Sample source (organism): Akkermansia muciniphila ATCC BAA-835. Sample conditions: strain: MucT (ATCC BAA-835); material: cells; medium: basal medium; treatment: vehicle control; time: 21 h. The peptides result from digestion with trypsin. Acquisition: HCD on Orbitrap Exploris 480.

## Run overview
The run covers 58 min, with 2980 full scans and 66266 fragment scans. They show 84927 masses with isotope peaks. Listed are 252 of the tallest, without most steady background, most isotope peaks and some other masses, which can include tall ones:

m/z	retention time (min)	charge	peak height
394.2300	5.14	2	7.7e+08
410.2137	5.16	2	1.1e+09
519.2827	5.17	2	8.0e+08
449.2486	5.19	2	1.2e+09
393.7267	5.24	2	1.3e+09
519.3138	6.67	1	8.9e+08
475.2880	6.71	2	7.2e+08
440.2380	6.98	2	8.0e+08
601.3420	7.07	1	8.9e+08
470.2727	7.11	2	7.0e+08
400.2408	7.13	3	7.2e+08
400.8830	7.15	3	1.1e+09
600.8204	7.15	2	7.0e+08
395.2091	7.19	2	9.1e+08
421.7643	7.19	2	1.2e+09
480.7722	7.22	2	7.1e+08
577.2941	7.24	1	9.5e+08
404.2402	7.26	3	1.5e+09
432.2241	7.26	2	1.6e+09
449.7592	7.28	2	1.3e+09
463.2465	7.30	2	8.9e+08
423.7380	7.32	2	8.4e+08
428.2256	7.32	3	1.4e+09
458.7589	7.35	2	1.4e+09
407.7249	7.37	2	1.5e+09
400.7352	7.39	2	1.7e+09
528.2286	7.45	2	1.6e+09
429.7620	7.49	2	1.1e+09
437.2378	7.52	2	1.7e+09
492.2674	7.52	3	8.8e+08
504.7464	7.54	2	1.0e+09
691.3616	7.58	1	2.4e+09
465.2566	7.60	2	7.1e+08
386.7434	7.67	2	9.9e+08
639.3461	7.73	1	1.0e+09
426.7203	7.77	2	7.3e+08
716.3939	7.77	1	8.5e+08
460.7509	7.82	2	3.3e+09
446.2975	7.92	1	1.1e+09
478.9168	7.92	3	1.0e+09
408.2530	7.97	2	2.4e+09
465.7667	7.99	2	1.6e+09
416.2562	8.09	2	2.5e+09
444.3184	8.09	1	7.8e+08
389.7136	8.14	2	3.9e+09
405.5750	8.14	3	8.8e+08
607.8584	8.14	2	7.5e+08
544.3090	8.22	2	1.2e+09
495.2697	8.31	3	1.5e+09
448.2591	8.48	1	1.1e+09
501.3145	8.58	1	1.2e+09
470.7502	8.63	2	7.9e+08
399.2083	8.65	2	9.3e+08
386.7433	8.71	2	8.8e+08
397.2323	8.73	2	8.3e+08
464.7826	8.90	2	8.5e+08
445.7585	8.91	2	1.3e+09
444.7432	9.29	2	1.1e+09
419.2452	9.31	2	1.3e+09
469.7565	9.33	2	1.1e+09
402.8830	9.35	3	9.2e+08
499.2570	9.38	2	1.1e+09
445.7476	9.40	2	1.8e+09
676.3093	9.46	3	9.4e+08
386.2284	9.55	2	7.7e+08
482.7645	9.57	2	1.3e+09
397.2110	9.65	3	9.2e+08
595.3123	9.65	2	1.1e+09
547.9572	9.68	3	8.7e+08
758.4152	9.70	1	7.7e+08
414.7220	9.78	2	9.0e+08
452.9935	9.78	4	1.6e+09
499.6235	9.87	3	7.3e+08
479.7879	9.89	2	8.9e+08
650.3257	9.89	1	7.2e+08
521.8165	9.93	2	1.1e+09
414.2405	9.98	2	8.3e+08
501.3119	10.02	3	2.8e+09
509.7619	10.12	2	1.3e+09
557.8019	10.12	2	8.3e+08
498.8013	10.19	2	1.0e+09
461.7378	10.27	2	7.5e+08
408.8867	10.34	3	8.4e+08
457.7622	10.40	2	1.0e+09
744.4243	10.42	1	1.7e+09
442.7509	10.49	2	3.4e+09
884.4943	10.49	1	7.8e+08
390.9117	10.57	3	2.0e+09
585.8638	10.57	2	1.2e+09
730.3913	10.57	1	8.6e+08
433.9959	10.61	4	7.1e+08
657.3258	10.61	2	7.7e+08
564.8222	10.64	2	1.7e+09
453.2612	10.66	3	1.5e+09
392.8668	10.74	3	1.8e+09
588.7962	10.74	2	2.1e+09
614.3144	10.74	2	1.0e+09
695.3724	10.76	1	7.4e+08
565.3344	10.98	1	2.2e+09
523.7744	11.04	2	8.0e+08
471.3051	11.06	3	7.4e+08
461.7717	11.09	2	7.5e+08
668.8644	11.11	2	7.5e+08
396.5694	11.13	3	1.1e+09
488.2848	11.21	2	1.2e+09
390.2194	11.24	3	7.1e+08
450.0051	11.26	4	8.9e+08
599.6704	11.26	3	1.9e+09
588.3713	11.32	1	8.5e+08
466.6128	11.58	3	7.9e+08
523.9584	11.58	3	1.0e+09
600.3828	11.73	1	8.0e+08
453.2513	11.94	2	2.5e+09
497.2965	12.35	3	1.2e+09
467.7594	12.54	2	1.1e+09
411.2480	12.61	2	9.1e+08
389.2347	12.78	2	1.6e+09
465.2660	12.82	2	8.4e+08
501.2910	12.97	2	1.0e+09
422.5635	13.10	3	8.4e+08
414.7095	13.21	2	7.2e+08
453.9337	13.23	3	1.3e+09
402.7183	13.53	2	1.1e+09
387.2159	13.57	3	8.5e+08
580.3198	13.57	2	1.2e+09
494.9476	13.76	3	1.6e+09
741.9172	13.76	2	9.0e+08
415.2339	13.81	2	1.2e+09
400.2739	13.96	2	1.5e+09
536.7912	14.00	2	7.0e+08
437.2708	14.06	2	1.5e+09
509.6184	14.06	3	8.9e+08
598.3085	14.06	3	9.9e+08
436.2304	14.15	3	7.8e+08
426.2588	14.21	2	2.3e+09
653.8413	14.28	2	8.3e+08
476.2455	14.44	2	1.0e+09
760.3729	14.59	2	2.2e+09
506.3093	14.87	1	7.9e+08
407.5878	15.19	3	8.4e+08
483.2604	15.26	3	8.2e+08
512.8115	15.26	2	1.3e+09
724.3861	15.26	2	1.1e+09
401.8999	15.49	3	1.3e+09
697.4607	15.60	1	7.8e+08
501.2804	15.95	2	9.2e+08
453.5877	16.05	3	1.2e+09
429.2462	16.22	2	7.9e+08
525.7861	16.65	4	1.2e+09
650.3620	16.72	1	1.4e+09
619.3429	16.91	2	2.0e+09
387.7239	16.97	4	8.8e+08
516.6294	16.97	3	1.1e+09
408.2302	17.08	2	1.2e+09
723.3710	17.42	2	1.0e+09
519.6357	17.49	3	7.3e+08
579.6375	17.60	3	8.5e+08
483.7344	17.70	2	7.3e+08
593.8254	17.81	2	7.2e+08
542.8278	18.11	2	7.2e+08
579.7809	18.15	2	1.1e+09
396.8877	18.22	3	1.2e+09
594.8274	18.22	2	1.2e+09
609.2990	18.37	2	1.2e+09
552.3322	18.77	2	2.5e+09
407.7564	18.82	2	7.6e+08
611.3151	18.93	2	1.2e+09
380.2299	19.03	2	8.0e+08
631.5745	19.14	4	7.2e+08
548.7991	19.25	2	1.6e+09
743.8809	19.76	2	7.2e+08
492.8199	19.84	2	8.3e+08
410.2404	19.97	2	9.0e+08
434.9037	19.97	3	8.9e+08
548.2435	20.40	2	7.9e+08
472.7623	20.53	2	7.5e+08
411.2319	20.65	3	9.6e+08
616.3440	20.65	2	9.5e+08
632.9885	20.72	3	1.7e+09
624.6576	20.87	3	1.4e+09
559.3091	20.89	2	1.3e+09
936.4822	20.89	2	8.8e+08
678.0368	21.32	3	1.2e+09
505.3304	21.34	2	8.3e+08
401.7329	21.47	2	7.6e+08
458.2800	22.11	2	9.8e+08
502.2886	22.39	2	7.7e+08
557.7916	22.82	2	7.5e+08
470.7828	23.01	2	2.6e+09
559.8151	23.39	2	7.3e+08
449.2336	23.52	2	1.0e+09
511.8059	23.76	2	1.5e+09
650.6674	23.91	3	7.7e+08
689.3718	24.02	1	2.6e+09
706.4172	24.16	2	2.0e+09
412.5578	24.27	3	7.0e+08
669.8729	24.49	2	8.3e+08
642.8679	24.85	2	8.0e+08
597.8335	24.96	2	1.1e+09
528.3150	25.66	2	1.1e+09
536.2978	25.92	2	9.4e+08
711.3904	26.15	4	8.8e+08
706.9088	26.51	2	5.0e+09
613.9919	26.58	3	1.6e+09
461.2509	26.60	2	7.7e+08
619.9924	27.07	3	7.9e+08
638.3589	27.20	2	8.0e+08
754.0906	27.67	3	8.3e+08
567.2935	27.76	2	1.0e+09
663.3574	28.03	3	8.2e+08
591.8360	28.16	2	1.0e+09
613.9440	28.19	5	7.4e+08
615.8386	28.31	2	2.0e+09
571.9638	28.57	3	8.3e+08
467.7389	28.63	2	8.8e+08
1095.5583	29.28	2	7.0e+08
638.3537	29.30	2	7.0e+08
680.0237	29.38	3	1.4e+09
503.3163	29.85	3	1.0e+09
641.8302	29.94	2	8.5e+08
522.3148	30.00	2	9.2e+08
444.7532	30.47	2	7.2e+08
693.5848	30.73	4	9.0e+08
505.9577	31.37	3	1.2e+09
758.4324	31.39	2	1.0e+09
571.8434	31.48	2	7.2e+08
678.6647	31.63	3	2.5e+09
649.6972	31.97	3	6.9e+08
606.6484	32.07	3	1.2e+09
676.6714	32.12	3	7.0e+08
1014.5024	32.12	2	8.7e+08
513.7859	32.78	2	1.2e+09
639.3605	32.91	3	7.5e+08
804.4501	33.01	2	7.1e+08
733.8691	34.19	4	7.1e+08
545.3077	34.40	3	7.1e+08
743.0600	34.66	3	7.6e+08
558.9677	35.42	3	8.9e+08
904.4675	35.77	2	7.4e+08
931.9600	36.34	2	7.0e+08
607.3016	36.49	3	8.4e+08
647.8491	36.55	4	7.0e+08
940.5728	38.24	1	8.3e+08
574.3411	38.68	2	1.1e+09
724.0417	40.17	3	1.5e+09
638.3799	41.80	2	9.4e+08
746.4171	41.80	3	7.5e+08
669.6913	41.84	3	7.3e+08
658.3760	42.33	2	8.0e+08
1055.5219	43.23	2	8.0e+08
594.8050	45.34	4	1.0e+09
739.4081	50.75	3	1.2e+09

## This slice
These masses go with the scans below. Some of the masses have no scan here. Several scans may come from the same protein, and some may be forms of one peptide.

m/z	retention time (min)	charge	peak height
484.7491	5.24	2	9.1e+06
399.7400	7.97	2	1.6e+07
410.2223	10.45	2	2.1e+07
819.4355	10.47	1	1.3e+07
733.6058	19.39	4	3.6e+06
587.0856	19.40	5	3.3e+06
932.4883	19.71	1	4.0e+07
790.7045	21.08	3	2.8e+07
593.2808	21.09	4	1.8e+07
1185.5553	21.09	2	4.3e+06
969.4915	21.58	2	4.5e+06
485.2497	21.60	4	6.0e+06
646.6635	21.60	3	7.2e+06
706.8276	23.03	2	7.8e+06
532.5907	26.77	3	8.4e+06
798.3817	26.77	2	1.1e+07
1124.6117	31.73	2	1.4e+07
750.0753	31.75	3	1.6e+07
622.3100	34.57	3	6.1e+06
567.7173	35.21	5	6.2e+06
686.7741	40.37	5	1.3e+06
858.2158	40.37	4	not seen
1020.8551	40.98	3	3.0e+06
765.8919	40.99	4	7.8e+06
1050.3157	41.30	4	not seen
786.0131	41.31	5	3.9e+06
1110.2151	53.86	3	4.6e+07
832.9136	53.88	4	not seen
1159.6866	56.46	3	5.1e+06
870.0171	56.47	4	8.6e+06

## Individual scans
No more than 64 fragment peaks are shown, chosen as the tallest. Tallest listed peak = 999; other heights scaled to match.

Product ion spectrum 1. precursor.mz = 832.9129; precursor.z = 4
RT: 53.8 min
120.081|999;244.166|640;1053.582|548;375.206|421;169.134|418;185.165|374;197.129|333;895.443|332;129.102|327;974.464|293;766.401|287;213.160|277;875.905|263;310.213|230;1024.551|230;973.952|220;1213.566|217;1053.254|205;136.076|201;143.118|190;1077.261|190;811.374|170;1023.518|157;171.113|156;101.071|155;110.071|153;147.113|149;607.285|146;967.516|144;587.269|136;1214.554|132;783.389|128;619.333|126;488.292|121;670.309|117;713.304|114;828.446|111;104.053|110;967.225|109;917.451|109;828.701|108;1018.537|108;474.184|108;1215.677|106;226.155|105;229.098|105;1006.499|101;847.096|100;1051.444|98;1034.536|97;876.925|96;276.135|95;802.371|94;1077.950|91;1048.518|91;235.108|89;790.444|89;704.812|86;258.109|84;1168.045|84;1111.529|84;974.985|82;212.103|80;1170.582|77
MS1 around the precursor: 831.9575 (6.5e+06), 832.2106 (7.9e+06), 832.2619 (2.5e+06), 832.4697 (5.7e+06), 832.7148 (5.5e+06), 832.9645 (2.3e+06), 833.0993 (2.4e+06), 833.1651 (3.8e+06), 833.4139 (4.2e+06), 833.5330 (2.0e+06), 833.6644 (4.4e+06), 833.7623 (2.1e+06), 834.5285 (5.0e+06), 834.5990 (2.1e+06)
Peak assignments: [(147.113, "y1"), (244.166, "y2"), (375.206, "y3"), (488.292, "y4"), (619.333, "y5"), (766.401, "y6"), (895.443, "y7"), (1170.582, "y9"), (213.160, "b2"), (310.213, "b3"), (917.451, "b18++"), (129.102, "y1-H2O"), (226.155, "y2-H2O"), (185.165, "a2"), (474.184, "int. PMMN"), (587.269, "int. PMMNI"), (670.309, "int. PVPMMN"), (101.071, "Q immonium"), (104.053, "M immonium"), (110.071, "H immonium"), (120.081, "F immonium")]
Assignment: VLPVPMMNIINGGAHSDSPIDFQEFMIMPK
How sure: high, 90%
From: Enolase (eno, A0AAX0WI26)

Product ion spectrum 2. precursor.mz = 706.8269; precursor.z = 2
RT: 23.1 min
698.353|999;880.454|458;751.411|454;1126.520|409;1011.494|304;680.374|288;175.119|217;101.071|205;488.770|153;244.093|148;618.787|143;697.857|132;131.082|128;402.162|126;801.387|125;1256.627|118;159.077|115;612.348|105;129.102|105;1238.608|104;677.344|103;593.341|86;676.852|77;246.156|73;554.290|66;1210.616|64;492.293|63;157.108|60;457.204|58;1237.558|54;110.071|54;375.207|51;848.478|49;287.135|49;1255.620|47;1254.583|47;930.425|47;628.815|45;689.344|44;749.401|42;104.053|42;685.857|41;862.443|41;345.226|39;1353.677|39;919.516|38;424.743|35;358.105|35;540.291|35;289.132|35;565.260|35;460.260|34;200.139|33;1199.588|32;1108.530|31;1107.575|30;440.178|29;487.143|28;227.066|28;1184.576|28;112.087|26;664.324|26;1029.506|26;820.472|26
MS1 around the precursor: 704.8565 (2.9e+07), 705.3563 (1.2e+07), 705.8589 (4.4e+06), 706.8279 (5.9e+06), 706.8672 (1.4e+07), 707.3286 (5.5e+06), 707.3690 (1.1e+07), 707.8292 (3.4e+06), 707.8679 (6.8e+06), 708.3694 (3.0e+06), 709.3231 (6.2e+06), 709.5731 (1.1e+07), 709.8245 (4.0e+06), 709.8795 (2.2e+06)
Peak assignments: [(175.119, "y1"), (246.156, "y2"), (345.226, "y3"), (492.293, "y4"), (593.341, "y5"), (680.374, "y6"), (751.411, "y7"), (880.454, "y8"), (1011.494, "y9"), (1126.520, "y10"), (1254.583, "y11"), (159.077, "b2"), (287.135, "b3"), (402.162, "b4"), (157.108, "y1-H2O"), (862.443, "y8-H2O"), (1237.558, "y11-NH3"), (618.787, "y11-H2O++"), (131.082, "a2"), (244.093, "int. QD"), (101.071, "Q immonium"), (104.053, "M immonium"), (112.087, "R-NH3 immonium")]
Assignment: SAQDMEASTFVAR
How sure: very high, 99%
From: Uncharacterized protein (Amuc_1985, B2UNT0)
Further peaks fit a co-eluting peptide: RGGLVEHVAGMMR [z=2] - y5 565.260, b6 612.348, y6 664.324, b7 749.401, y7 801.387, b8 848.478, b9 919.516, y8 930.425, b11 1107.575, b12 1238.608, y12 1256.627

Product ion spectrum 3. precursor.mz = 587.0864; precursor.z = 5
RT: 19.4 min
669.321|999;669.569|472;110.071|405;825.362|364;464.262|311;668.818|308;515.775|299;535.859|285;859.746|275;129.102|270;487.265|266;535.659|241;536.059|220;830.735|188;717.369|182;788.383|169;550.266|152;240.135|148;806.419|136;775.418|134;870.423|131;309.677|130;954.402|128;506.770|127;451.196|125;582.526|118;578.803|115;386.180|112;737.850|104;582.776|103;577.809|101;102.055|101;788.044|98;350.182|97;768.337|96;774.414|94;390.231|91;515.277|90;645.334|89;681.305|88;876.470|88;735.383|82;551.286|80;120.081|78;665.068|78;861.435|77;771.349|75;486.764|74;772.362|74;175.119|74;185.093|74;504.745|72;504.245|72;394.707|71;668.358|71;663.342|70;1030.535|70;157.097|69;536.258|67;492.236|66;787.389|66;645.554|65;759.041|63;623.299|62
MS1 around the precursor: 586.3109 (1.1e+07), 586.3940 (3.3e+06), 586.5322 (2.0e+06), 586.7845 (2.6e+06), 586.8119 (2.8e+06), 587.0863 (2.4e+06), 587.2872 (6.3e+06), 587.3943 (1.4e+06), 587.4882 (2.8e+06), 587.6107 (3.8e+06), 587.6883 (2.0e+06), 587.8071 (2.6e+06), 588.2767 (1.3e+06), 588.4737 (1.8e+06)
Peak assignments: [(390.231, "y7++"), (668.358, "y12++"), (861.435, "y15++"), (663.342, "y17+++"), (759.041, "y20+++"), (788.044, "y21+++"), (830.735, "y23+++"), (859.746, "y24+++"), (535.659, "y25^5"), (129.102, "y1-H2O"), (876.470, "y8-H2O"), (240.135, "b3-H2O"), (102.055, "E immonium"), (110.071, "H immonium"), (535.859, "y25^5 13C"), (536.059, "y25^5 13C2"), (536.258, "y25^5 13C3"), (788.383, "y21+++ 13C")]
Assignment: ASVPSGASTGEHEAWELRDGDAKRYGGK
How sure: high, 90%
From: Enolase (eno, A0AAX0WI26)

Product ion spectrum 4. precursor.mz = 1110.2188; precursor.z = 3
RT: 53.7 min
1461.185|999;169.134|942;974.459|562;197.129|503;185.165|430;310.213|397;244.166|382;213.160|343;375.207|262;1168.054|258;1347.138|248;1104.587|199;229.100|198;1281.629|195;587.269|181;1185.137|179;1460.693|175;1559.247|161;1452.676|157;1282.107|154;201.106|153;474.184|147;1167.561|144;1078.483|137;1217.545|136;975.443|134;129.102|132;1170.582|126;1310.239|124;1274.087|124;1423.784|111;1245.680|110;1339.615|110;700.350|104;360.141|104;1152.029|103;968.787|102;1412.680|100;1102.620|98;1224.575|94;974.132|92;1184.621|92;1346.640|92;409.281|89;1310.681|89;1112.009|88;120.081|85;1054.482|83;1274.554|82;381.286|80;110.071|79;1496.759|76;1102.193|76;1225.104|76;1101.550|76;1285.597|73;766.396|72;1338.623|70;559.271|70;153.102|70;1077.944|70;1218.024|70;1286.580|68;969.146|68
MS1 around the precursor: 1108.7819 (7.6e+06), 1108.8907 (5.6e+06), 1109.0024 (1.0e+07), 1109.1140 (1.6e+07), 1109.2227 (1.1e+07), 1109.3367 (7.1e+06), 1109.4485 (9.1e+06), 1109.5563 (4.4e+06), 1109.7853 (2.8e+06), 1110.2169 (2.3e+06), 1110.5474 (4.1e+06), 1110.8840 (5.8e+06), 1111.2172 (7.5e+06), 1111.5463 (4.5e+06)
Same neutral mass as scan 1, at another charge and at about the same time. The peaks in common include that scan's b2, b3, y2, y3, y6 and y9.
Peak assignments: [(244.166, "y2"), (375.207, "y3"), (766.396, "y6"), (1170.582, "y9"), (1285.597, "y10"), (1167.561, "y21++"), (1346.640, "y24++"), (1460.693, "y26++"), (213.160, "b2"), (310.213, "b3"), (409.281, "b4"), (1282.107, "b24++"), (129.102, "y1-H2O"), (1347.138, "b25-NH3++"), (1412.680, "b26-NH3++"), (185.165, "a2"), (381.286, "a4"), (360.141, "int. PMM"), (474.184, "int. PMMN"), (587.269, "int. PMMNI"), (700.350, "int. PMMNII"), (110.071, "H immonium"), (120.081, "F immonium"), (1168.054, "y21++ 13C")]
Assignment: VLPVPMMNIINGGAHSDSPIDFQEFMIMPK
How sure: high, 90%
From: Enolase (eno, A0AAX0WI26)

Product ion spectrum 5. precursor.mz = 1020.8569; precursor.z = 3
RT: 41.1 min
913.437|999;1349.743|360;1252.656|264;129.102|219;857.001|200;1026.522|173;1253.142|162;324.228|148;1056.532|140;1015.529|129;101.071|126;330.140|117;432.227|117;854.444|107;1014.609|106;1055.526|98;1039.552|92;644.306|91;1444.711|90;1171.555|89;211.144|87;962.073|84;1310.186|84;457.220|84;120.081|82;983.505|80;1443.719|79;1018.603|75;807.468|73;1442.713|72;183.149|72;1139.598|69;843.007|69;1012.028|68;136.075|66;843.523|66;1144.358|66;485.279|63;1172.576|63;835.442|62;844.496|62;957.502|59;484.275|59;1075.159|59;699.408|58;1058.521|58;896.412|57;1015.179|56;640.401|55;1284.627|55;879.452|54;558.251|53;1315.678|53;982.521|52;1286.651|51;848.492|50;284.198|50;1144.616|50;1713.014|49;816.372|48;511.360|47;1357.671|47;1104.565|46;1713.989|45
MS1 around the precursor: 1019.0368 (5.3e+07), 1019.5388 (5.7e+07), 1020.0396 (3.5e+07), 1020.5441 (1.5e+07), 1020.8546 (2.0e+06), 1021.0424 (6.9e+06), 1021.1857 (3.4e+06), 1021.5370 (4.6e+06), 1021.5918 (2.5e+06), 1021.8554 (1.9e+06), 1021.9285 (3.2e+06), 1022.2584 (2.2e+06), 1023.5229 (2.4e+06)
Peak assignments: [(432.227, "y4"), (644.306, "y6"), (854.444, "y8"), (1139.598, "y20++"), (330.140, "b3"), (558.251, "b5"), (129.102, "y1-H2O"), (1015.179, "parent-NH3+++"), (101.071, "Q immonium"), (120.081, "F immonium")]
Assignment: NSQIDPAGMKEFMKGISMLKPIPDGPMK
How sure: high, 90%
From: Uncharacterized protein (Amuc_1985, B2UNT0)
Further peaks fit a co-eluting peptide: KIVGLEGFGIKITEQVPLIIPPNEQNSK [z=3] - b5 511.360, b6 640.401, b8 844.496, y8 913.437, y9 1026.522, y12 1349.743

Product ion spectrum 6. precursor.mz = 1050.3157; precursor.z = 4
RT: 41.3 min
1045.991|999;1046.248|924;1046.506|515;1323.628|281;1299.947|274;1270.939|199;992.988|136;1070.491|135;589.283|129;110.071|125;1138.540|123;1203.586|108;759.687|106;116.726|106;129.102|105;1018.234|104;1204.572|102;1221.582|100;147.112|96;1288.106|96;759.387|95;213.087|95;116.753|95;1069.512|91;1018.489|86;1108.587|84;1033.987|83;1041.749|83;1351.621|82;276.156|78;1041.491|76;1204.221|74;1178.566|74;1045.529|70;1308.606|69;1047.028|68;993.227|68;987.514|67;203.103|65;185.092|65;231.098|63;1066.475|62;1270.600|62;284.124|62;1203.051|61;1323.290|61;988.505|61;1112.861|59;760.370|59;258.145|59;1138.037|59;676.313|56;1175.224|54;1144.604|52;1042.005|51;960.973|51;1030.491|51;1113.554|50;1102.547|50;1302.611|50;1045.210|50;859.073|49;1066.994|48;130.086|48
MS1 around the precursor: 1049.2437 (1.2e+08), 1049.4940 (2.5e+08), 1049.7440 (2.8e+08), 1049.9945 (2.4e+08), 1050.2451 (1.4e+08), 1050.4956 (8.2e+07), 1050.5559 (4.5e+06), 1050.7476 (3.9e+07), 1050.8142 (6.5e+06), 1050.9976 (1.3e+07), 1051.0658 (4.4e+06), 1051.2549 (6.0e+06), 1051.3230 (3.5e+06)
Peak assignments: [(987.514, "y9"), (1102.547, "y10"), (110.071, "H immonium")]
Assignment: AVENINKIIAPEISGHDATLQPAIDKIMIDLDGTPNKSR
How sure: low, 60%
From: Enolase (eno, A0AAX0WI26), if the peptide is right

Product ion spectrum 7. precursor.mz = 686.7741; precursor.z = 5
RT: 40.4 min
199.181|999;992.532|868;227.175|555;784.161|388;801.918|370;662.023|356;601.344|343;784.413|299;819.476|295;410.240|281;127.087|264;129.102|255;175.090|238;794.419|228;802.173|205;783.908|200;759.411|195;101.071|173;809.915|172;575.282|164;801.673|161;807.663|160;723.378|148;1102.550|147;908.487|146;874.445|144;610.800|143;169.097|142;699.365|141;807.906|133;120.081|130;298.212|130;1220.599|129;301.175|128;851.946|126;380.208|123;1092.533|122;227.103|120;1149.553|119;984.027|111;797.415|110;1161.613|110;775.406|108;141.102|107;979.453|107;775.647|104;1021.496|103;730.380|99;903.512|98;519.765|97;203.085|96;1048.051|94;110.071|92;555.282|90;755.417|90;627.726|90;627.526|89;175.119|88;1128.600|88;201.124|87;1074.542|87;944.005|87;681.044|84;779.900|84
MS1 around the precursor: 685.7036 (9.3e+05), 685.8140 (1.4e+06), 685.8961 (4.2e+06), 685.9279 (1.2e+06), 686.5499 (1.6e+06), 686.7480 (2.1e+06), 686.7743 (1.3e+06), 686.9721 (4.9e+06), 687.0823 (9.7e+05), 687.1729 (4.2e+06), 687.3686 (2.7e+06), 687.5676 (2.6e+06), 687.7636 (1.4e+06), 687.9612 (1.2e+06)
Peak assignments: [(175.119, "y1"), (601.344, "y5"), (301.175, "y5++"), (759.411, "y7"), (380.208, "y7++"), (874.445, "y8"), (1102.550, "y10"), (730.380, "y13++"), (851.946, "y15++"), (908.487, "y16++"), (944.005, "y17++"), (992.532, "y18++"), (662.023, "y18+++"), (227.175, "b2"), (298.212, "b3"), (984.027, "y18-NH3++"), (1048.051, "y19-NH3++"), (199.181, "a2"), (141.102, "int. AP-CO"), (169.097, "int. AP"), (201.124, "int. IS"), (227.103, "int. PE"), (410.240, "int. LQPA"), (101.071, "Q immonium"), (110.071, "H immonium")]
Assignment: IIAPEISGHDATLQPAIDKIMIDLDGTPNKSR
How sure: high, 90%
From: Enolase (eno, A0AAX0WI26)

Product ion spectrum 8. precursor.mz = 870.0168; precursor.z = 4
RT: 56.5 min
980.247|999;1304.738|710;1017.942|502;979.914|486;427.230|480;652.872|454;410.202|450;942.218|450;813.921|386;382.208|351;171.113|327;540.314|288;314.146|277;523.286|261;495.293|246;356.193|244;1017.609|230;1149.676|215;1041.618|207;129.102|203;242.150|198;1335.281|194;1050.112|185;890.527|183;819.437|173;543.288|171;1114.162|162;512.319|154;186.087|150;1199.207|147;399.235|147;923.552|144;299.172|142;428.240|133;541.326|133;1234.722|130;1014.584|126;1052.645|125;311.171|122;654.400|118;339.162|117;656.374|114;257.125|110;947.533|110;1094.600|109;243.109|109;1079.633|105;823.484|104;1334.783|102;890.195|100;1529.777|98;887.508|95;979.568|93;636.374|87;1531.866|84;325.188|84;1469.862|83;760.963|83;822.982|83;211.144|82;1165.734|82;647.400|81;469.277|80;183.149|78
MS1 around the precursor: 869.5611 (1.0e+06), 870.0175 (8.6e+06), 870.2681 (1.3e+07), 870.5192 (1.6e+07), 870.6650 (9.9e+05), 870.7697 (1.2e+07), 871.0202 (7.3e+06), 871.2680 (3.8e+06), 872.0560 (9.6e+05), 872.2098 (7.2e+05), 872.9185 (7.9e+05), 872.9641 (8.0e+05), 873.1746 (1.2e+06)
Peak assignments: [(543.288, "y6"), (656.374, "y7"), (819.437, "y8"), (947.533, "y9"), (1094.600, "y10"), (1304.738, "y12"), (652.872, "y12++"), (1531.866, "y14"), (822.982, "y15++"), (1014.584, "y19++"), (1050.112, "y20++"), (1114.162, "y21++"), (1149.676, "y22++"), (1199.207, "y23++"), (1234.722, "y24++"), (823.484, "y24+++"), (1334.783, "y26++"), (890.195, "y26+++"), (942.218, "y28+++"), (979.914, "y29+++"), (1017.609, "y30+++"), (171.113, "b2"), (242.150, "b3"), (356.193, "b4"), (427.230, "b5"), (540.314, "b6"), (760.963, "b17++"), (129.102, "y1-H2O"), (410.202, "b5-NH3"), (523.286, "b6-NH3"), (636.374, "b7-NH3"), (399.235, "a5"), (512.319, "a6"), (183.149, "int. LP-CO"), (186.087, "int. AN"), (211.144, "int. LP"), (243.109, "int. GAN"), (257.125, "int. ANA"), (299.172, "int. NAI"), (314.146, "int. GANA"), (325.188, "int. NLP"), (469.277, "int. IQLN"), (890.527, "y26+++ 13C"), (980.247, "y29+++ 13C"), (1017.942, "y30+++ 13C"), (1335.281, "y26++ 13C")]
Assignment: LGANAILGVSLAVAKAAAIQLNLPLFKYLGGPNAK
How sure: very high, 99%
From: Enolase (eno, A0AAX0WI26)

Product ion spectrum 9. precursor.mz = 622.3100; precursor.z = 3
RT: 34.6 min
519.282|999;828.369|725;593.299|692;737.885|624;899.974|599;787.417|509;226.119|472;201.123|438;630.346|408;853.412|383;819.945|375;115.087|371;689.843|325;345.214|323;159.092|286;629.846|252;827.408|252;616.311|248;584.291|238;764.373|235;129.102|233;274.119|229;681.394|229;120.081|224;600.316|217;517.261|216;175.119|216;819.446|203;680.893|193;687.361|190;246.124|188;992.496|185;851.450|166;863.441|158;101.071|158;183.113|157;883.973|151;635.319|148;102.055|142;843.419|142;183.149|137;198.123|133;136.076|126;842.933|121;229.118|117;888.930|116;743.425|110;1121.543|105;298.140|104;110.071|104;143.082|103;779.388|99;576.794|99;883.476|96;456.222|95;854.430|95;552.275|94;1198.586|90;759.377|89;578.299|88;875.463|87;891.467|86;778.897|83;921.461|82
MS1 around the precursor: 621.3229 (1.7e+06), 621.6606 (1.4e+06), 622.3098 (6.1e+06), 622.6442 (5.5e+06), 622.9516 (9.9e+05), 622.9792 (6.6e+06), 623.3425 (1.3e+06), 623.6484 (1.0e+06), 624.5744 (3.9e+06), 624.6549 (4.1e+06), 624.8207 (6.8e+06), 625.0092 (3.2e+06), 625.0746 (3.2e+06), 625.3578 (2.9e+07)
Peak assignments: [(635.319, "y5"), (519.282, "y8++"), (576.794, "y9++"), (689.843, "y11++"), (143.082, "b2"), (828.369, "b8"), (921.461, "y7-NH3"), (759.377, "y12-NH3++"), (853.412, "y14-NH3++"), (888.930, "y15-NH3++"), (115.087, "a2"), (616.311, "parent-H2O+++"), (102.055, "E immonium"), (120.081, "F immonium")]
Assignment: AAGMRPEDVFRLMRES
How sure: high, 90%
From: Glutamyl-tRNA synthetase class Ic (Amuc_1491, B2UL40)
Further peaks fit a co-eluting peptide: YFRPAEVEQLLGDPTK [z=3] - y3 345.214, y5 517.261, y6 630.346, y7 743.425, b6 764.373, b7 863.441

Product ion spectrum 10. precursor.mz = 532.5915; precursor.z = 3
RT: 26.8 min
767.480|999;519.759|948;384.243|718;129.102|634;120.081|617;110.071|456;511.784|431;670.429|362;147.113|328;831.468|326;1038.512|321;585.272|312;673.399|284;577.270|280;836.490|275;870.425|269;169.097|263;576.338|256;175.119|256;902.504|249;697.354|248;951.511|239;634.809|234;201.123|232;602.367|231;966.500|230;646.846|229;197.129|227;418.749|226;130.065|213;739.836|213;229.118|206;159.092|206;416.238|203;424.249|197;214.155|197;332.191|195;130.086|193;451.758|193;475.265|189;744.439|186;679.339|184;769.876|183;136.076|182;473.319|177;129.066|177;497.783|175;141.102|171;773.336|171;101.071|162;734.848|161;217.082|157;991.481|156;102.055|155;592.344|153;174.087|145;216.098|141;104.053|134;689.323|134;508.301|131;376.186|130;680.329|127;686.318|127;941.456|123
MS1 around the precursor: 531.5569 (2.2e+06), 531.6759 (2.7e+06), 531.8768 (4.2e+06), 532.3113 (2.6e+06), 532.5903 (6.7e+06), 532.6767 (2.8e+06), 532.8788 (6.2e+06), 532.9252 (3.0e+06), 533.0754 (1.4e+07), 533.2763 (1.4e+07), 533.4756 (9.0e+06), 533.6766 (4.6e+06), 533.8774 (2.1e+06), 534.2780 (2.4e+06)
Peak assignments: [(147.113, "y1"), (870.425, "y7"), (941.456, "y8"), (1038.512, "y9"), (519.759, "y9++"), (577.270, "y10++"), (129.102, "y1-H2O"), (130.086, "y1-NH3"), (689.323, "y12-NH3++"), (174.087, "a2"), (101.071, "Q immonium"), (102.055, "E immonium"), (104.053, "M immonium"), (120.081, "F immonium")]
Assignment: NSQIDPAGMKEFMK
How sure: high, 90%
From: Uncharacterized protein (Amuc_1985, B2UNT0)
Further peaks fit a co-eluting peptide: TDAEAPHRPSTWEPALASAAEAVKR [z=5] - y1 175.119, b2 217.082, y4 473.319, y6 673.399, y7 744.439, y8 831.468, y9 902.504

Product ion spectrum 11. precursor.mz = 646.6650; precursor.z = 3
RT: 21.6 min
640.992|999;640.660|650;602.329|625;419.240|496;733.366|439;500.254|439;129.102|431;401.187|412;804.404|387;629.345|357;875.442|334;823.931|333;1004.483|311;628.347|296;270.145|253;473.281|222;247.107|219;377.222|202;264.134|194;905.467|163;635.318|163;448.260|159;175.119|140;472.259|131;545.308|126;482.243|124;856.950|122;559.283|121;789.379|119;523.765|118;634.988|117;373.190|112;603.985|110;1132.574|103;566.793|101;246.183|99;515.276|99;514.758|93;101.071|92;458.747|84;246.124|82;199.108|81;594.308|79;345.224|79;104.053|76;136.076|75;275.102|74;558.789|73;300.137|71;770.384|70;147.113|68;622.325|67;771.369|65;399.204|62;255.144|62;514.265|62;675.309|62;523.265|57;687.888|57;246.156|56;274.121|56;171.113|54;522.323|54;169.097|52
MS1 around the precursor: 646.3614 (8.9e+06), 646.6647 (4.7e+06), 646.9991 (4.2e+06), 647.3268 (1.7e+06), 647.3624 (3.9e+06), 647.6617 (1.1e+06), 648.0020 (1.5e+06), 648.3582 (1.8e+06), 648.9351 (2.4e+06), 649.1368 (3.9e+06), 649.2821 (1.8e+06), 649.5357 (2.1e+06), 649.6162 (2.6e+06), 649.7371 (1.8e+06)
Peak assignments: [(175.119, "y1"), (246.156, "y2"), (345.224, "y3"), (473.281, "y4"), (602.329, "y5"), (733.366, "y6"), (804.404, "y7"), (875.442, "y8"), (1004.483, "y9"), (1132.574, "y10"), (566.793, "y10++"), (823.931, "y15++"), (905.467, "y16++"), (274.121, "b2-H2O"), (275.102, "b2-NH3"), (675.309, "b6-H2O"), (789.379, "b7-NH3"), (458.747, "b8-H2O++"), (523.265, "b9-H2O++"), (523.765, "b9-NH3++"), (558.789, "b10-H2O++"), (559.283, "b10-NH3++"), (594.308, "b11-H2O++"), (101.071, "a1"), (264.134, "a2"), (640.660, "parent-H2O+++"), (640.992, "parent-NH3+++"), (171.113, "int. VA"), (104.053, "M immonium"), (136.076, "Y immonium")]
Assignment: QYGSEKLKEAAMEQVAR
How sure: very high, 99%
From: Uncharacterized protein (Amuc_1985, B2UNT0)

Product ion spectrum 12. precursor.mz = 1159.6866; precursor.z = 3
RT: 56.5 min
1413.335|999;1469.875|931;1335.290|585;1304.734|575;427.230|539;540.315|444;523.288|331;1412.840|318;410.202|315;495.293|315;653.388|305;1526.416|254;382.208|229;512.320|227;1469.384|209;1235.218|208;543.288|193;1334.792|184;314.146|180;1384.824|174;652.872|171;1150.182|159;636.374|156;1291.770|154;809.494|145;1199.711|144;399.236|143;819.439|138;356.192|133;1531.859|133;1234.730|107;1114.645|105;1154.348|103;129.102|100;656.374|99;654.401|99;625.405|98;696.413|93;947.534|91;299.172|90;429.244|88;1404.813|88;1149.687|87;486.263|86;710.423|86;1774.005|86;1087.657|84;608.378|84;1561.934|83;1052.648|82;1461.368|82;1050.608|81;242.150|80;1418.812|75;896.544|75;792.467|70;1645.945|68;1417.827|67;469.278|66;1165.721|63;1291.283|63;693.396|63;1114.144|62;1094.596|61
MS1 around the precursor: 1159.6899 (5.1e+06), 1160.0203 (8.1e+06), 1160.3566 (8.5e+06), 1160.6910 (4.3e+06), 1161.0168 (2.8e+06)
Same neutral mass as scan 8, in a different charge state and at about the same time. The peaks in common include that scan's y10, y12, y12++, y14, y21++, y22++, y24++ and y26++.
Peak assignments: [(429.244, "y4"), (486.263, "y5"), (543.288, "y6"), (656.374, "y7"), (819.439, "y8"), (947.534, "y9"), (1094.596, "y10"), (1304.734, "y12"), (652.872, "y12++"), (1417.827, "y13"), (1531.859, "y14"), (1114.144, "y21++"), (1149.687, "y22++"), (1234.730, "y24++"), (1291.283, "y25++"), (1334.792, "y26++"), (1412.840, "y28++"), (1469.384, "y29++"), (242.150, "b3"), (356.192, "b4"), (427.230, "b5"), (540.315, "b6"), (653.388, "b7"), (710.423, "b8"), (809.494, "b9"), (129.102, "y1-H2O"), (410.202, "b5-NH3"), (523.288, "b6-NH3"), (636.374, "b7-NH3"), (693.396, "b8-NH3"), (792.467, "b9-NH3"), (399.236, "a5"), (512.320, "a6"), (625.405, "a7"), (299.172, "int. NAI"), (314.146, "int. GANA"), (469.278, "int. IQLN"), (1114.645, "y21++ 13C"), (1150.182, "y22++ 13C"), (1413.335, "y28++ 13C")]
Assignment: LGANAILGVSLAVAKAAAIQLNLPLFKYLGGPNAK
How sure: very high, 99%
From: Enolase (eno, A0AAX0WI26)

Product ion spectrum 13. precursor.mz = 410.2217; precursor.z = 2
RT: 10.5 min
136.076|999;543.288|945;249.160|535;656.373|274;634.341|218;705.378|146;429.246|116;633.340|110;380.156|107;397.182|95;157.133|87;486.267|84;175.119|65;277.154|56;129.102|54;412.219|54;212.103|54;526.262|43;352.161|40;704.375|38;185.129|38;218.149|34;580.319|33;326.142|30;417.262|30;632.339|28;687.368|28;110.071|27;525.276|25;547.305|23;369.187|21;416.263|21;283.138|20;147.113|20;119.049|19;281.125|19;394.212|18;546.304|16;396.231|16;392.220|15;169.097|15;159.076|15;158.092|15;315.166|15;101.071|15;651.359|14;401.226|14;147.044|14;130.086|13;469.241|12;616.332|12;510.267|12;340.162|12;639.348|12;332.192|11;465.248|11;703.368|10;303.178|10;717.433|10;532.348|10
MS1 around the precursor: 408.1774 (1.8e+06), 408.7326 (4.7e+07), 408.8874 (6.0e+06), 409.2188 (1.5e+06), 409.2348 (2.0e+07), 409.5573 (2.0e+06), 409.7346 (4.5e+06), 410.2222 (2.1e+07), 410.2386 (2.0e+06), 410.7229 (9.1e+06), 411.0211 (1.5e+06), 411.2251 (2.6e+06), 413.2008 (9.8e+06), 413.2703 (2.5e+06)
Relative to scan 12, the neutral mass is about 2657.61 Da lighter. The peaks in common include that scan's y4, y5, y6 and y7.
Peak assignments: [(147.113, "y1"), (218.149, "y2"), (332.192, "y3"), (429.246, "y4"), (486.267, "y5"), (543.288, "y6"), (656.373, "y7"), (277.154, "b2"), (129.102, "y1-H2O"), (130.086, "y1-NH3"), (315.166, "y3-NH3"), (412.219, "y4-NH3"), (469.241, "y5-NH3"), (526.262, "y6-NH3"), (639.348, "y7-NH3"), (249.160, "a2"), (212.103, "int. PN"), (283.138, "int. PNA"), (340.162, "int. GPNA"), (136.076, "Y immonium")]
Assignment: YLGGPNAK
How sure: very high, 99%
From: Enolase (eno, A0AAX0WI26)

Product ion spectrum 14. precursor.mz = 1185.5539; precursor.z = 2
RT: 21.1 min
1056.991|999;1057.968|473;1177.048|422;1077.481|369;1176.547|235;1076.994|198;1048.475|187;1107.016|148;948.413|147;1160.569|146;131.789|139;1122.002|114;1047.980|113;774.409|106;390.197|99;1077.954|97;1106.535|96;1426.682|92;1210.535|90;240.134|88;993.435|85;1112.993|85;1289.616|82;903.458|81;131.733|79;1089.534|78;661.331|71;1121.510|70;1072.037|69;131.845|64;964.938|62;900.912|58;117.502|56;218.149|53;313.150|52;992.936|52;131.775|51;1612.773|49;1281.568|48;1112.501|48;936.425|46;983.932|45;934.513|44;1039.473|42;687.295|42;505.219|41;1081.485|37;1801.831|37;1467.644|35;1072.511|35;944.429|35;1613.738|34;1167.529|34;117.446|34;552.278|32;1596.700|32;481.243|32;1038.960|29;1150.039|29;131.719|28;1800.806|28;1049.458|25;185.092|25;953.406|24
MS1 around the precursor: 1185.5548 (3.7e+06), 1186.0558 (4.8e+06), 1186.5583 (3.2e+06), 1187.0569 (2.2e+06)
Peak assignments: [(218.149, "y2"), (390.197, "y4"), (505.219, "y5"), (661.331, "y6"), (774.409, "y7"), (903.458, "y8"), (1089.534, "y9"), (1160.569, "y10"), (1289.616, "y11"), (1426.682, "y12"), (1800.806, "y16"), (900.912, "y16++"), (936.425, "y17++"), (964.938, "y18++"), (1056.991, "y20++"), (1106.535, "y21++"), (1150.039, "y22++"), (944.429, "b11"), (1081.485, "b12"), (1210.535, "b13"), (1281.568, "b14"), (1467.644, "b15"), (1596.700, "b16"), (1076.994, "b21++"), (1112.501, "b22++"), (1072.511, "y9-NH3"), (1047.980, "y20-H2O++"), (1048.475, "y20-NH3++"), (240.134, "b3-H2O"), (481.243, "b6-H2O"), (552.278, "b7-H2O"), (1176.547, "parent-H2O++"), (1177.048, "parent-NH3++"), (185.092, "int. PS"), (313.150, "int. PSGA"), (1112.993, "b22++ 13C")]
Assignment: ASVPSGASTGEHEAWELRDGDAK
How sure: very high, 99%
From: Enolase (eno, A0AAX0WI26)

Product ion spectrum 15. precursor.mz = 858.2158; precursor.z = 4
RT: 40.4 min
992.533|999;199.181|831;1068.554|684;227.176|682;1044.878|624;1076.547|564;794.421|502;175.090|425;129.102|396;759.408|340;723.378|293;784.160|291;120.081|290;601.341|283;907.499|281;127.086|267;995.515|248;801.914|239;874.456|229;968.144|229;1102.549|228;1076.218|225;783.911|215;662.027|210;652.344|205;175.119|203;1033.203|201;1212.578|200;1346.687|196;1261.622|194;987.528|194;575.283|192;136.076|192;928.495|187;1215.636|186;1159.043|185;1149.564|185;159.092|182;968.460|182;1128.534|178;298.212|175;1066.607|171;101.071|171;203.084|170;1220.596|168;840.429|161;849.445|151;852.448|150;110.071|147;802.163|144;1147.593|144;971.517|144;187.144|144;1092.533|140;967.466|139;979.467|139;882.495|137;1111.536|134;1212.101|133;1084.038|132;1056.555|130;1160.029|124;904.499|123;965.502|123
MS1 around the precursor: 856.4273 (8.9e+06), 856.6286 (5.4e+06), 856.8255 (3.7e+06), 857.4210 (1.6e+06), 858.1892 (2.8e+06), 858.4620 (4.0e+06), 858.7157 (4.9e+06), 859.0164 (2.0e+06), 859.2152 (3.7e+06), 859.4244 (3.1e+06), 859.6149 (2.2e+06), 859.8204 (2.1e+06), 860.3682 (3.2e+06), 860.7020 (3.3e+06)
The same neutral mass as scan 7, at another charge and at about the same time. Recurring here: that scan's b2, b3, y1, y5, y7, y10, y18++ and y18+++.
Peak assignments: [(175.119, "y1"), (601.341, "y5"), (759.408, "y7"), (987.528, "y9"), (1102.549, "y10"), (1215.636, "y11"), (1346.687, "y12"), (794.421, "y14++"), (992.533, "y18++"), (662.027, "y18+++"), (1056.555, "y19++"), (1044.878, "y29+++"), (783.911, "y29++++"), (1068.554, "y30+++"), (227.176, "b2"), (298.212, "b3"), (199.181, "a2"), (101.071, "Q immonium"), (110.071, "H immonium"), (784.160, "y29++++ 13C")]
Assignment: IIAPEISGHDATLQPAIDKIMIDLDGTPNKSR
How sure: high, 90%
From: Enolase (eno, A0AAX0WI26)

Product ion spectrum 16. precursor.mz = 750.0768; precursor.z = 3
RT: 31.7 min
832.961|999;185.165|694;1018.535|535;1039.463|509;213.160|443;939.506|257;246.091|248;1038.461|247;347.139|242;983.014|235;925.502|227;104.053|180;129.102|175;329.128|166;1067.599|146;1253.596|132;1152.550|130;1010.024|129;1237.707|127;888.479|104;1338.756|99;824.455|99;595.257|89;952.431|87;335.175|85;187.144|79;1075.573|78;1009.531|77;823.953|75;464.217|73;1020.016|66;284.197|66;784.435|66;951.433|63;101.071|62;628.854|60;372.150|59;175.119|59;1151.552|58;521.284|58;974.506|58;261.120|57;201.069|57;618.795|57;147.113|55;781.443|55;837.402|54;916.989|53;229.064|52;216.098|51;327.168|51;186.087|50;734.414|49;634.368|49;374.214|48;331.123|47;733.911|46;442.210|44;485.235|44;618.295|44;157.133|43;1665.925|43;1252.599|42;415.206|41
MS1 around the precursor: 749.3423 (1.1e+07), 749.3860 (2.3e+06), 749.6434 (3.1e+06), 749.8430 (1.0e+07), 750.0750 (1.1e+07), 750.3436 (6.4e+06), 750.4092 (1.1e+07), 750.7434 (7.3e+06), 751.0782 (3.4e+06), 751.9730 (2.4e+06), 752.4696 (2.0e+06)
Peak assignments: [(175.119, "y1"), (374.214, "y3"), (521.284, "y4"), (634.368, "y5"), (781.443, "y6"), (939.506, "y8"), (1067.599, "y9"), (1237.707, "y11"), (1338.756, "y12"), (733.911, "y13++"), (784.435, "y14++"), (832.961, "y15++"), (925.502, "y17++"), (983.014, "y18++"), (1018.535, "y19++"), (213.160, "b2"), (284.197, "b3"), (823.953, "y15-H2O++"), (824.455, "y15-NH3++"), (888.479, "y16-NH3++"), (916.989, "y17-NH3++"), (974.506, "y18-NH3++"), (1009.531, "y19-H2O++"), (1010.024, "y19-NH3++"), (185.165, "a2"), (186.087, "int. GQ"), (327.168, "int. QPT"), (372.150, "int. ADGQ"), (485.235, "int. PTQTG"), (101.071, "Q immonium"), (734.414, "y13++ 13C")]
Assignment: VLADGQPTQTGLKGTFLFQAR
How sure: very high, 99%
From: Uncharacterized protein (Amuc_1985, B2UNT0)

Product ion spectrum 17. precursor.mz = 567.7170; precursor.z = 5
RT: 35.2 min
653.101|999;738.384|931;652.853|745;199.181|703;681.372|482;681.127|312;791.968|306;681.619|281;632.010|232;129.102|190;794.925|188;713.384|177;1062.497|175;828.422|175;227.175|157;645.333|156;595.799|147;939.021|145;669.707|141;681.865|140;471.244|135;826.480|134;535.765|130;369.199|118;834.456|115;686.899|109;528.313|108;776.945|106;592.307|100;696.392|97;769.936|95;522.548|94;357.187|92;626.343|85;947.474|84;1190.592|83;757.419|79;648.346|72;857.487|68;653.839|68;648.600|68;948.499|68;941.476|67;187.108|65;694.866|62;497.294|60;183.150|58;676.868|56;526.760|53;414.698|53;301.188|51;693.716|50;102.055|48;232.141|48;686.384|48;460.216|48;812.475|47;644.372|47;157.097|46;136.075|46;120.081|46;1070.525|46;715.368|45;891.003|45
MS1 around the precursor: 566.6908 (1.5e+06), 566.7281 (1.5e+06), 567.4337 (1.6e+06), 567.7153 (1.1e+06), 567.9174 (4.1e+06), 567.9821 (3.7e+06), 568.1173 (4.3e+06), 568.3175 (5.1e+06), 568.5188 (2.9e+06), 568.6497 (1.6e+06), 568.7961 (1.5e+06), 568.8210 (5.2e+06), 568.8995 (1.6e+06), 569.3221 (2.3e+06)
Peak assignments: [(232.141, "y2"), (369.199, "y3"), (497.294, "y4"), (626.343, "y5"), (357.187, "y6++"), (414.698, "y7++"), (941.476, "y8"), (471.244, "y8++"), (1070.525, "y9"), (535.765, "y9++"), (592.307, "y10++"), (632.010, "y17+++"), (669.707, "y18+++"), (227.175, "b2"), (686.384, "b6"), (757.419, "b7"), (776.945, "b15++"), (826.480, "b16++"), (526.760, "y9-H2O++"), (939.021, "b18-NH3++"), (199.181, "a2"), (460.216, "int. SRTD"), (102.055, "E immonium")]
Assignment: LISRTDAALGDRLLGVIELDSEKHGR
How sure: very high, 99%
From: Uncharacterized protein (Amuc_1985, B2UNT0)
Further peaks fit a co-eluting peptide: IISVVKDGMDMIVGPK [z=3] - y3 301.188, y9 947.474, y10 1062.497, y11 1190.592

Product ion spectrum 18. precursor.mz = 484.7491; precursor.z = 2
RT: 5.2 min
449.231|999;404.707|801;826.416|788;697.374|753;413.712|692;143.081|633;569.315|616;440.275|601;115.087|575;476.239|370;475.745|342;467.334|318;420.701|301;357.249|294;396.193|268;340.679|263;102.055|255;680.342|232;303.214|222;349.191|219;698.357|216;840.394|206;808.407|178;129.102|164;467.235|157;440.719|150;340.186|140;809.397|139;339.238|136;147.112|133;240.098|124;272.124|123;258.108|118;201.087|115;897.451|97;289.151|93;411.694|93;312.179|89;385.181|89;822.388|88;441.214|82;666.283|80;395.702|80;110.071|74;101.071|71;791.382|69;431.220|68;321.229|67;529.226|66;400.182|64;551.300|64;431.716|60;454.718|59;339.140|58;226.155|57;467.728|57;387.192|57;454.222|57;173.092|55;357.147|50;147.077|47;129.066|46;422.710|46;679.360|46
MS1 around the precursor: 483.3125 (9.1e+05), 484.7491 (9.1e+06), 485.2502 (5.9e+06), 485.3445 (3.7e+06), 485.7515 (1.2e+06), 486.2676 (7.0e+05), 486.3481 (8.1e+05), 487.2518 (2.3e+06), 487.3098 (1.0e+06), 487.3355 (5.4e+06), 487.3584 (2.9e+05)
Peak assignments: [(147.112, "y1"), (303.214, "y2"), (440.275, "y3"), (569.315, "y4"), (697.374, "y5"), (349.191, "y5++"), (826.416, "y6"), (413.712, "y6++"), (897.451, "y7"), (449.231, "y7++"), (143.081, "b2"), (272.124, "b3"), (400.182, "b4"), (529.226, "b5"), (666.283, "b6"), (822.388, "b7"), (411.694, "b7++"), (129.102, "y1-H2O"), (551.300, "y4-H2O"), (679.360, "y5-H2O"), (680.342, "y5-NH3"), (340.186, "y5-H2O++"), (340.679, "y5-NH3++"), (808.407, "y6-H2O"), (809.397, "y6-NH3"), (404.707, "y6-H2O++"), (440.719, "y7-NH3++"), (115.087, "a2"), (475.745, "parent-H2O++"), (476.239, "parent-NH3++"), (173.092, "int. AE-CO"), (201.087, "int. AE"), (240.098, "int. EQ-H2O"), (258.108, "int. EQ"), (101.071, "Q immonium"), (102.055, "E immonium"), (110.071, "H immonium")]
Assignment: AAEQEHRK
How sure: very high, 99%
From: Uncharacterized protein (Amuc_1985, B2UNT0)

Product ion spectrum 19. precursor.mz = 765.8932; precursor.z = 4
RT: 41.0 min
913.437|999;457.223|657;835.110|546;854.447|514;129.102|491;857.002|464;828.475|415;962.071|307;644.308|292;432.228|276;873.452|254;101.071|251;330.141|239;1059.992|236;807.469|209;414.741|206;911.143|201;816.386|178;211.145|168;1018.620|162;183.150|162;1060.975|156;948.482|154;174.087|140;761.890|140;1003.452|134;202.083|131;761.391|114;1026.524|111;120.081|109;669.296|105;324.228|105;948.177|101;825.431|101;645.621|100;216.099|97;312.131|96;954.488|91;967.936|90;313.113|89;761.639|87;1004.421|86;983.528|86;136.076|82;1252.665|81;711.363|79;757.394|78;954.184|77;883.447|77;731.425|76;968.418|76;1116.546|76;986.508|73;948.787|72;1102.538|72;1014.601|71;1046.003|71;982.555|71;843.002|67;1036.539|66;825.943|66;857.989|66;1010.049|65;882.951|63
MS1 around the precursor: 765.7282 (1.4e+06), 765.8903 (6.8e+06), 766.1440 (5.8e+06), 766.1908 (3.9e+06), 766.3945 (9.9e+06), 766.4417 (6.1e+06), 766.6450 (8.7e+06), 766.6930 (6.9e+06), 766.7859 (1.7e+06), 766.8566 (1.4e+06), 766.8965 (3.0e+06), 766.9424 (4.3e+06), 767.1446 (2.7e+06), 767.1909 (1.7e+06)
Same neutral mass as scan 5, at another charge and at about the same time. Recurring here: that scan's b3, y4, y6 and y8.
Peak assignments: [(432.228, "y4"), (644.308, "y6"), (757.394, "y7"), (854.447, "y8"), (835.110, "y23+++"), (873.452, "y24+++"), (911.143, "y25+++"), (202.083, "b2"), (330.141, "b3"), (129.102, "y1-H2O"), (312.131, "b3-H2O"), (313.113, "b3-NH3"), (174.087, "a2"), (761.391, "parent-H2O++++"), (761.639, "parent-NH3++++"), (101.071, "Q immonium"), (120.081, "F immonium"), (761.890, "parent-NH3++++ 13C")]
Assignment: NSQIDPAGMKEFMKGISMLKPIPDGPMK
How sure: high, 90%
From: Uncharacterized protein (Amuc_1985, B2UNT0)
Further peaks fit a co-eluting peptide: KIVGLEGFGIKITEQVPLIIPPNEQNSK [z=4] - y7 816.386, y8 913.437, b10 1014.601, y9 1026.524

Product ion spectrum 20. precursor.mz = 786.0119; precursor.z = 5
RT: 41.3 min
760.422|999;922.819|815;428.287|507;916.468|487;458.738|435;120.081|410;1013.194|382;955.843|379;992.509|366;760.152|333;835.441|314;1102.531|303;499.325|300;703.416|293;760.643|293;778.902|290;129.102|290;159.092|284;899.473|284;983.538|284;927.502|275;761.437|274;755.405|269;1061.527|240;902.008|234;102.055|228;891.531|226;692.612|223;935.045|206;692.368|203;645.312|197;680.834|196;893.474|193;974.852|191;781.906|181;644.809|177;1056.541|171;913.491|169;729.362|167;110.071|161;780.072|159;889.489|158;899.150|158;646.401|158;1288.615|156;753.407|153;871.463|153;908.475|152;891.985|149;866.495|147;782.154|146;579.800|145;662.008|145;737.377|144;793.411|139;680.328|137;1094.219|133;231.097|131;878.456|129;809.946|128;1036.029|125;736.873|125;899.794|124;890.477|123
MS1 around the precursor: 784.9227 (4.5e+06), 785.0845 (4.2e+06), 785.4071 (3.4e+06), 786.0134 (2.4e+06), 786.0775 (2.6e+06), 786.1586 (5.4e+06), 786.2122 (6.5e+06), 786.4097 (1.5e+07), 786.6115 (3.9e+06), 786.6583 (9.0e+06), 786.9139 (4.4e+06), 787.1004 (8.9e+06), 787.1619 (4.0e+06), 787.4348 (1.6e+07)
Peak assignments: [(428.287, "y4"), (499.325, "y5"), (646.401, "y6"), (703.416, "y7"), (760.422, "y8"), (889.489, "y9"), (1061.527, "y11"), (645.312, "b11++"), (680.834, "b12++"), (737.377, "b13++"), (908.475, "b16++"), (899.150, "b24+++"), (922.819, "b25+++"), (955.843, "b26+++"), (974.852, "b27+++"), (1013.194, "b28+++"), (1094.219, "b31+++"), (129.102, "y1-H2O"), (871.463, "y9-H2O"), (899.473, "b16-H2O++"), (102.055, "a1"), (110.071, "H immonium"), (120.081, "F immonium")]
Assignment: ESLRYGAEVFHALKDVLHDRGLSTAVGDEGGFAPALK
How sure: high, 90%
From: Enolase (eno, A0AAX0WI26)
Further peaks fit a co-eluting peptide: VARGELEKGMSPMAVLLAWGEPEQKMAGR [z=4] - b7 755.405, y8 916.468, y10 1102.531, y11 1288.615

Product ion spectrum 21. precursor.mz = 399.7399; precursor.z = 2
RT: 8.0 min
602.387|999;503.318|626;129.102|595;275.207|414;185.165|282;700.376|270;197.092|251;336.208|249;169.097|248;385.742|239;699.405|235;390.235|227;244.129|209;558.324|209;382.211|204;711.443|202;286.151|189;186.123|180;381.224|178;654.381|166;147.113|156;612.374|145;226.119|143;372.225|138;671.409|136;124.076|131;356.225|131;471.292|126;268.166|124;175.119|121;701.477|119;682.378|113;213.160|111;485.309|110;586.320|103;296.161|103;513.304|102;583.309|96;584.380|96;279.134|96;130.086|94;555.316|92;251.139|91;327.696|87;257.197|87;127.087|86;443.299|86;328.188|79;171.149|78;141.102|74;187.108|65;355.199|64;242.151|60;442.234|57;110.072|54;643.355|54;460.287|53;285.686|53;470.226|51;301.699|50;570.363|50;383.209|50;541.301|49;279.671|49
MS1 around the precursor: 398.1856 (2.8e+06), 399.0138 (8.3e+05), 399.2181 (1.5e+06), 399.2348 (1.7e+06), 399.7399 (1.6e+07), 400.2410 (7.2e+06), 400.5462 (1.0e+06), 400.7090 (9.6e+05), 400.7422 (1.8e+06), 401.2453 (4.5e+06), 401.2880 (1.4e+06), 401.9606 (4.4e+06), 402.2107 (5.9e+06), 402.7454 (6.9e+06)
Peak assignments: [(187.108, "y2"), (355.199, "y4"), (612.374, "b6"), (169.097, "y2-H2O"), (584.380, "a6")]
Assignment: KTLTAPAP
How sure: very low, 30%
From: a variant or close relative of Uncharacterized protein (Amuc_1985, B2UNT0), if the peptide is right

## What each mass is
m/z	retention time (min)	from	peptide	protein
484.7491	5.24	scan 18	AAEQEHRK	Uncharacterized protein (B2UNT0)
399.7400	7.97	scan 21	KTLTAPAP (only a guess)	a variant or close relative of Uncharacterized protein (B2UNT0), if the peptide is right
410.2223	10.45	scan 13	YLGGPNAK	eno
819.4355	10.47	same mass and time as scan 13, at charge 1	YLGGPNAK	eno
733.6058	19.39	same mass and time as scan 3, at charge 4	ASVPSGASTGEHEAWELRDGDAKRYGGK	eno
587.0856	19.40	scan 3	ASVPSGASTGEHEAWELRDGDAKRYGGK	eno
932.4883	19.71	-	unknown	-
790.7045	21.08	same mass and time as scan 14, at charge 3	ASVPSGASTGEHEAWELRDGDAK	eno
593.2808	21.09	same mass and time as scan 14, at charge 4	ASVPSGASTGEHEAWELRDGDAK	eno
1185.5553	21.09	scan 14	ASVPSGASTGEHEAWELRDGDAK	eno
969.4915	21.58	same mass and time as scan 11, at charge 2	QYGSEKLKEAAMEQVAR	Uncharacterized protein (B2UNT0)
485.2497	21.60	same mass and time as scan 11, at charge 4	QYGSEKLKEAAMEQVAR	Uncharacterized protein (B2UNT0)
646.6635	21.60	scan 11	QYGSEKLKEAAMEQVAR	Uncharacterized protein (B2UNT0)
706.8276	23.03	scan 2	SAQDMEASTFVAR	Uncharacterized protein (B2UNT0)
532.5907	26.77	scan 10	NSQIDPAGMKEFMK	Uncharacterized protein (B2UNT0)
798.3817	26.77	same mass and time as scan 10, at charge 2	NSQIDPAGMKEFMK	Uncharacterized protein (B2UNT0)
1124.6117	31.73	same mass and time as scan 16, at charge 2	VLADGQPTQTGLKGTFLFQAR	Uncharacterized protein (B2UNT0)
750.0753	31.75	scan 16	VLADGQPTQTGLKGTFLFQAR	Uncharacterized protein (B2UNT0)
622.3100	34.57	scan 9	AAGMRPEDVFRLMRES	Glutamyl-tRNA synthetase class Ic (B2UL40)
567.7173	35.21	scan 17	LISRTDAALGDRLLGVIELDSEKHGR	Uncharacterized protein (B2UNT0)
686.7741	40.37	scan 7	IIAPEISGHDATLQPAIDKIMIDLDGTPNKSR	eno
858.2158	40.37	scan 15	IIAPEISGHDATLQPAIDKIMIDLDGTPNKSR	eno
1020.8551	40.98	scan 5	NSQIDPAGMKEFMKGISMLKPIPDGPMK	Uncharacterized protein (B2UNT0)
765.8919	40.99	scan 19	NSQIDPAGMKEFMKGISMLKPIPDGPMK	Uncharacterized protein (B2UNT0)
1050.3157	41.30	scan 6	AVENINKIIAPEISGHDATLQPAIDKIMIDLDGTPNKSR (uncertain)	eno, if the peptide is right
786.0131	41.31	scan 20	ESLRYGAEVFHALKDVLHDRGLSTAVGDEGGFAPALK	eno
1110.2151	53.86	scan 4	VLPVPMMNIINGGAHSDSPIDFQEFMIMPK	eno
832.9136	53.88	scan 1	VLPVPMMNIINGGAHSDSPIDFQEFMIMPK	eno
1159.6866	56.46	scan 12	LGANAILGVSLAVAKAAAIQLNLPLFKYLGGPNAK	eno
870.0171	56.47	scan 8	LGANAILGVSLAVAKAAAIQLNLPLFKYLGGPNAK	eno

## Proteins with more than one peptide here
- Scans 1, 3, 4, 7, 8, 12, 13, 14, 15 and 20: 7 peptides of Enolase (eno, A0AAX0WI26). These scans cover residues 37-64, 76-172 and 179-215 of its 429 residues. Scan 6 may belong here too.
- Scans 2, 5, 10, 11, 16, 17, 18 and 19: 7 peptides of Uncharacterized protein (Amuc_1985, B2UNT0). These scans cover residues 68-110, 437-457, 577-604, 651-663 and 834-841 of its 848 residues. Scan 21 may belong here too.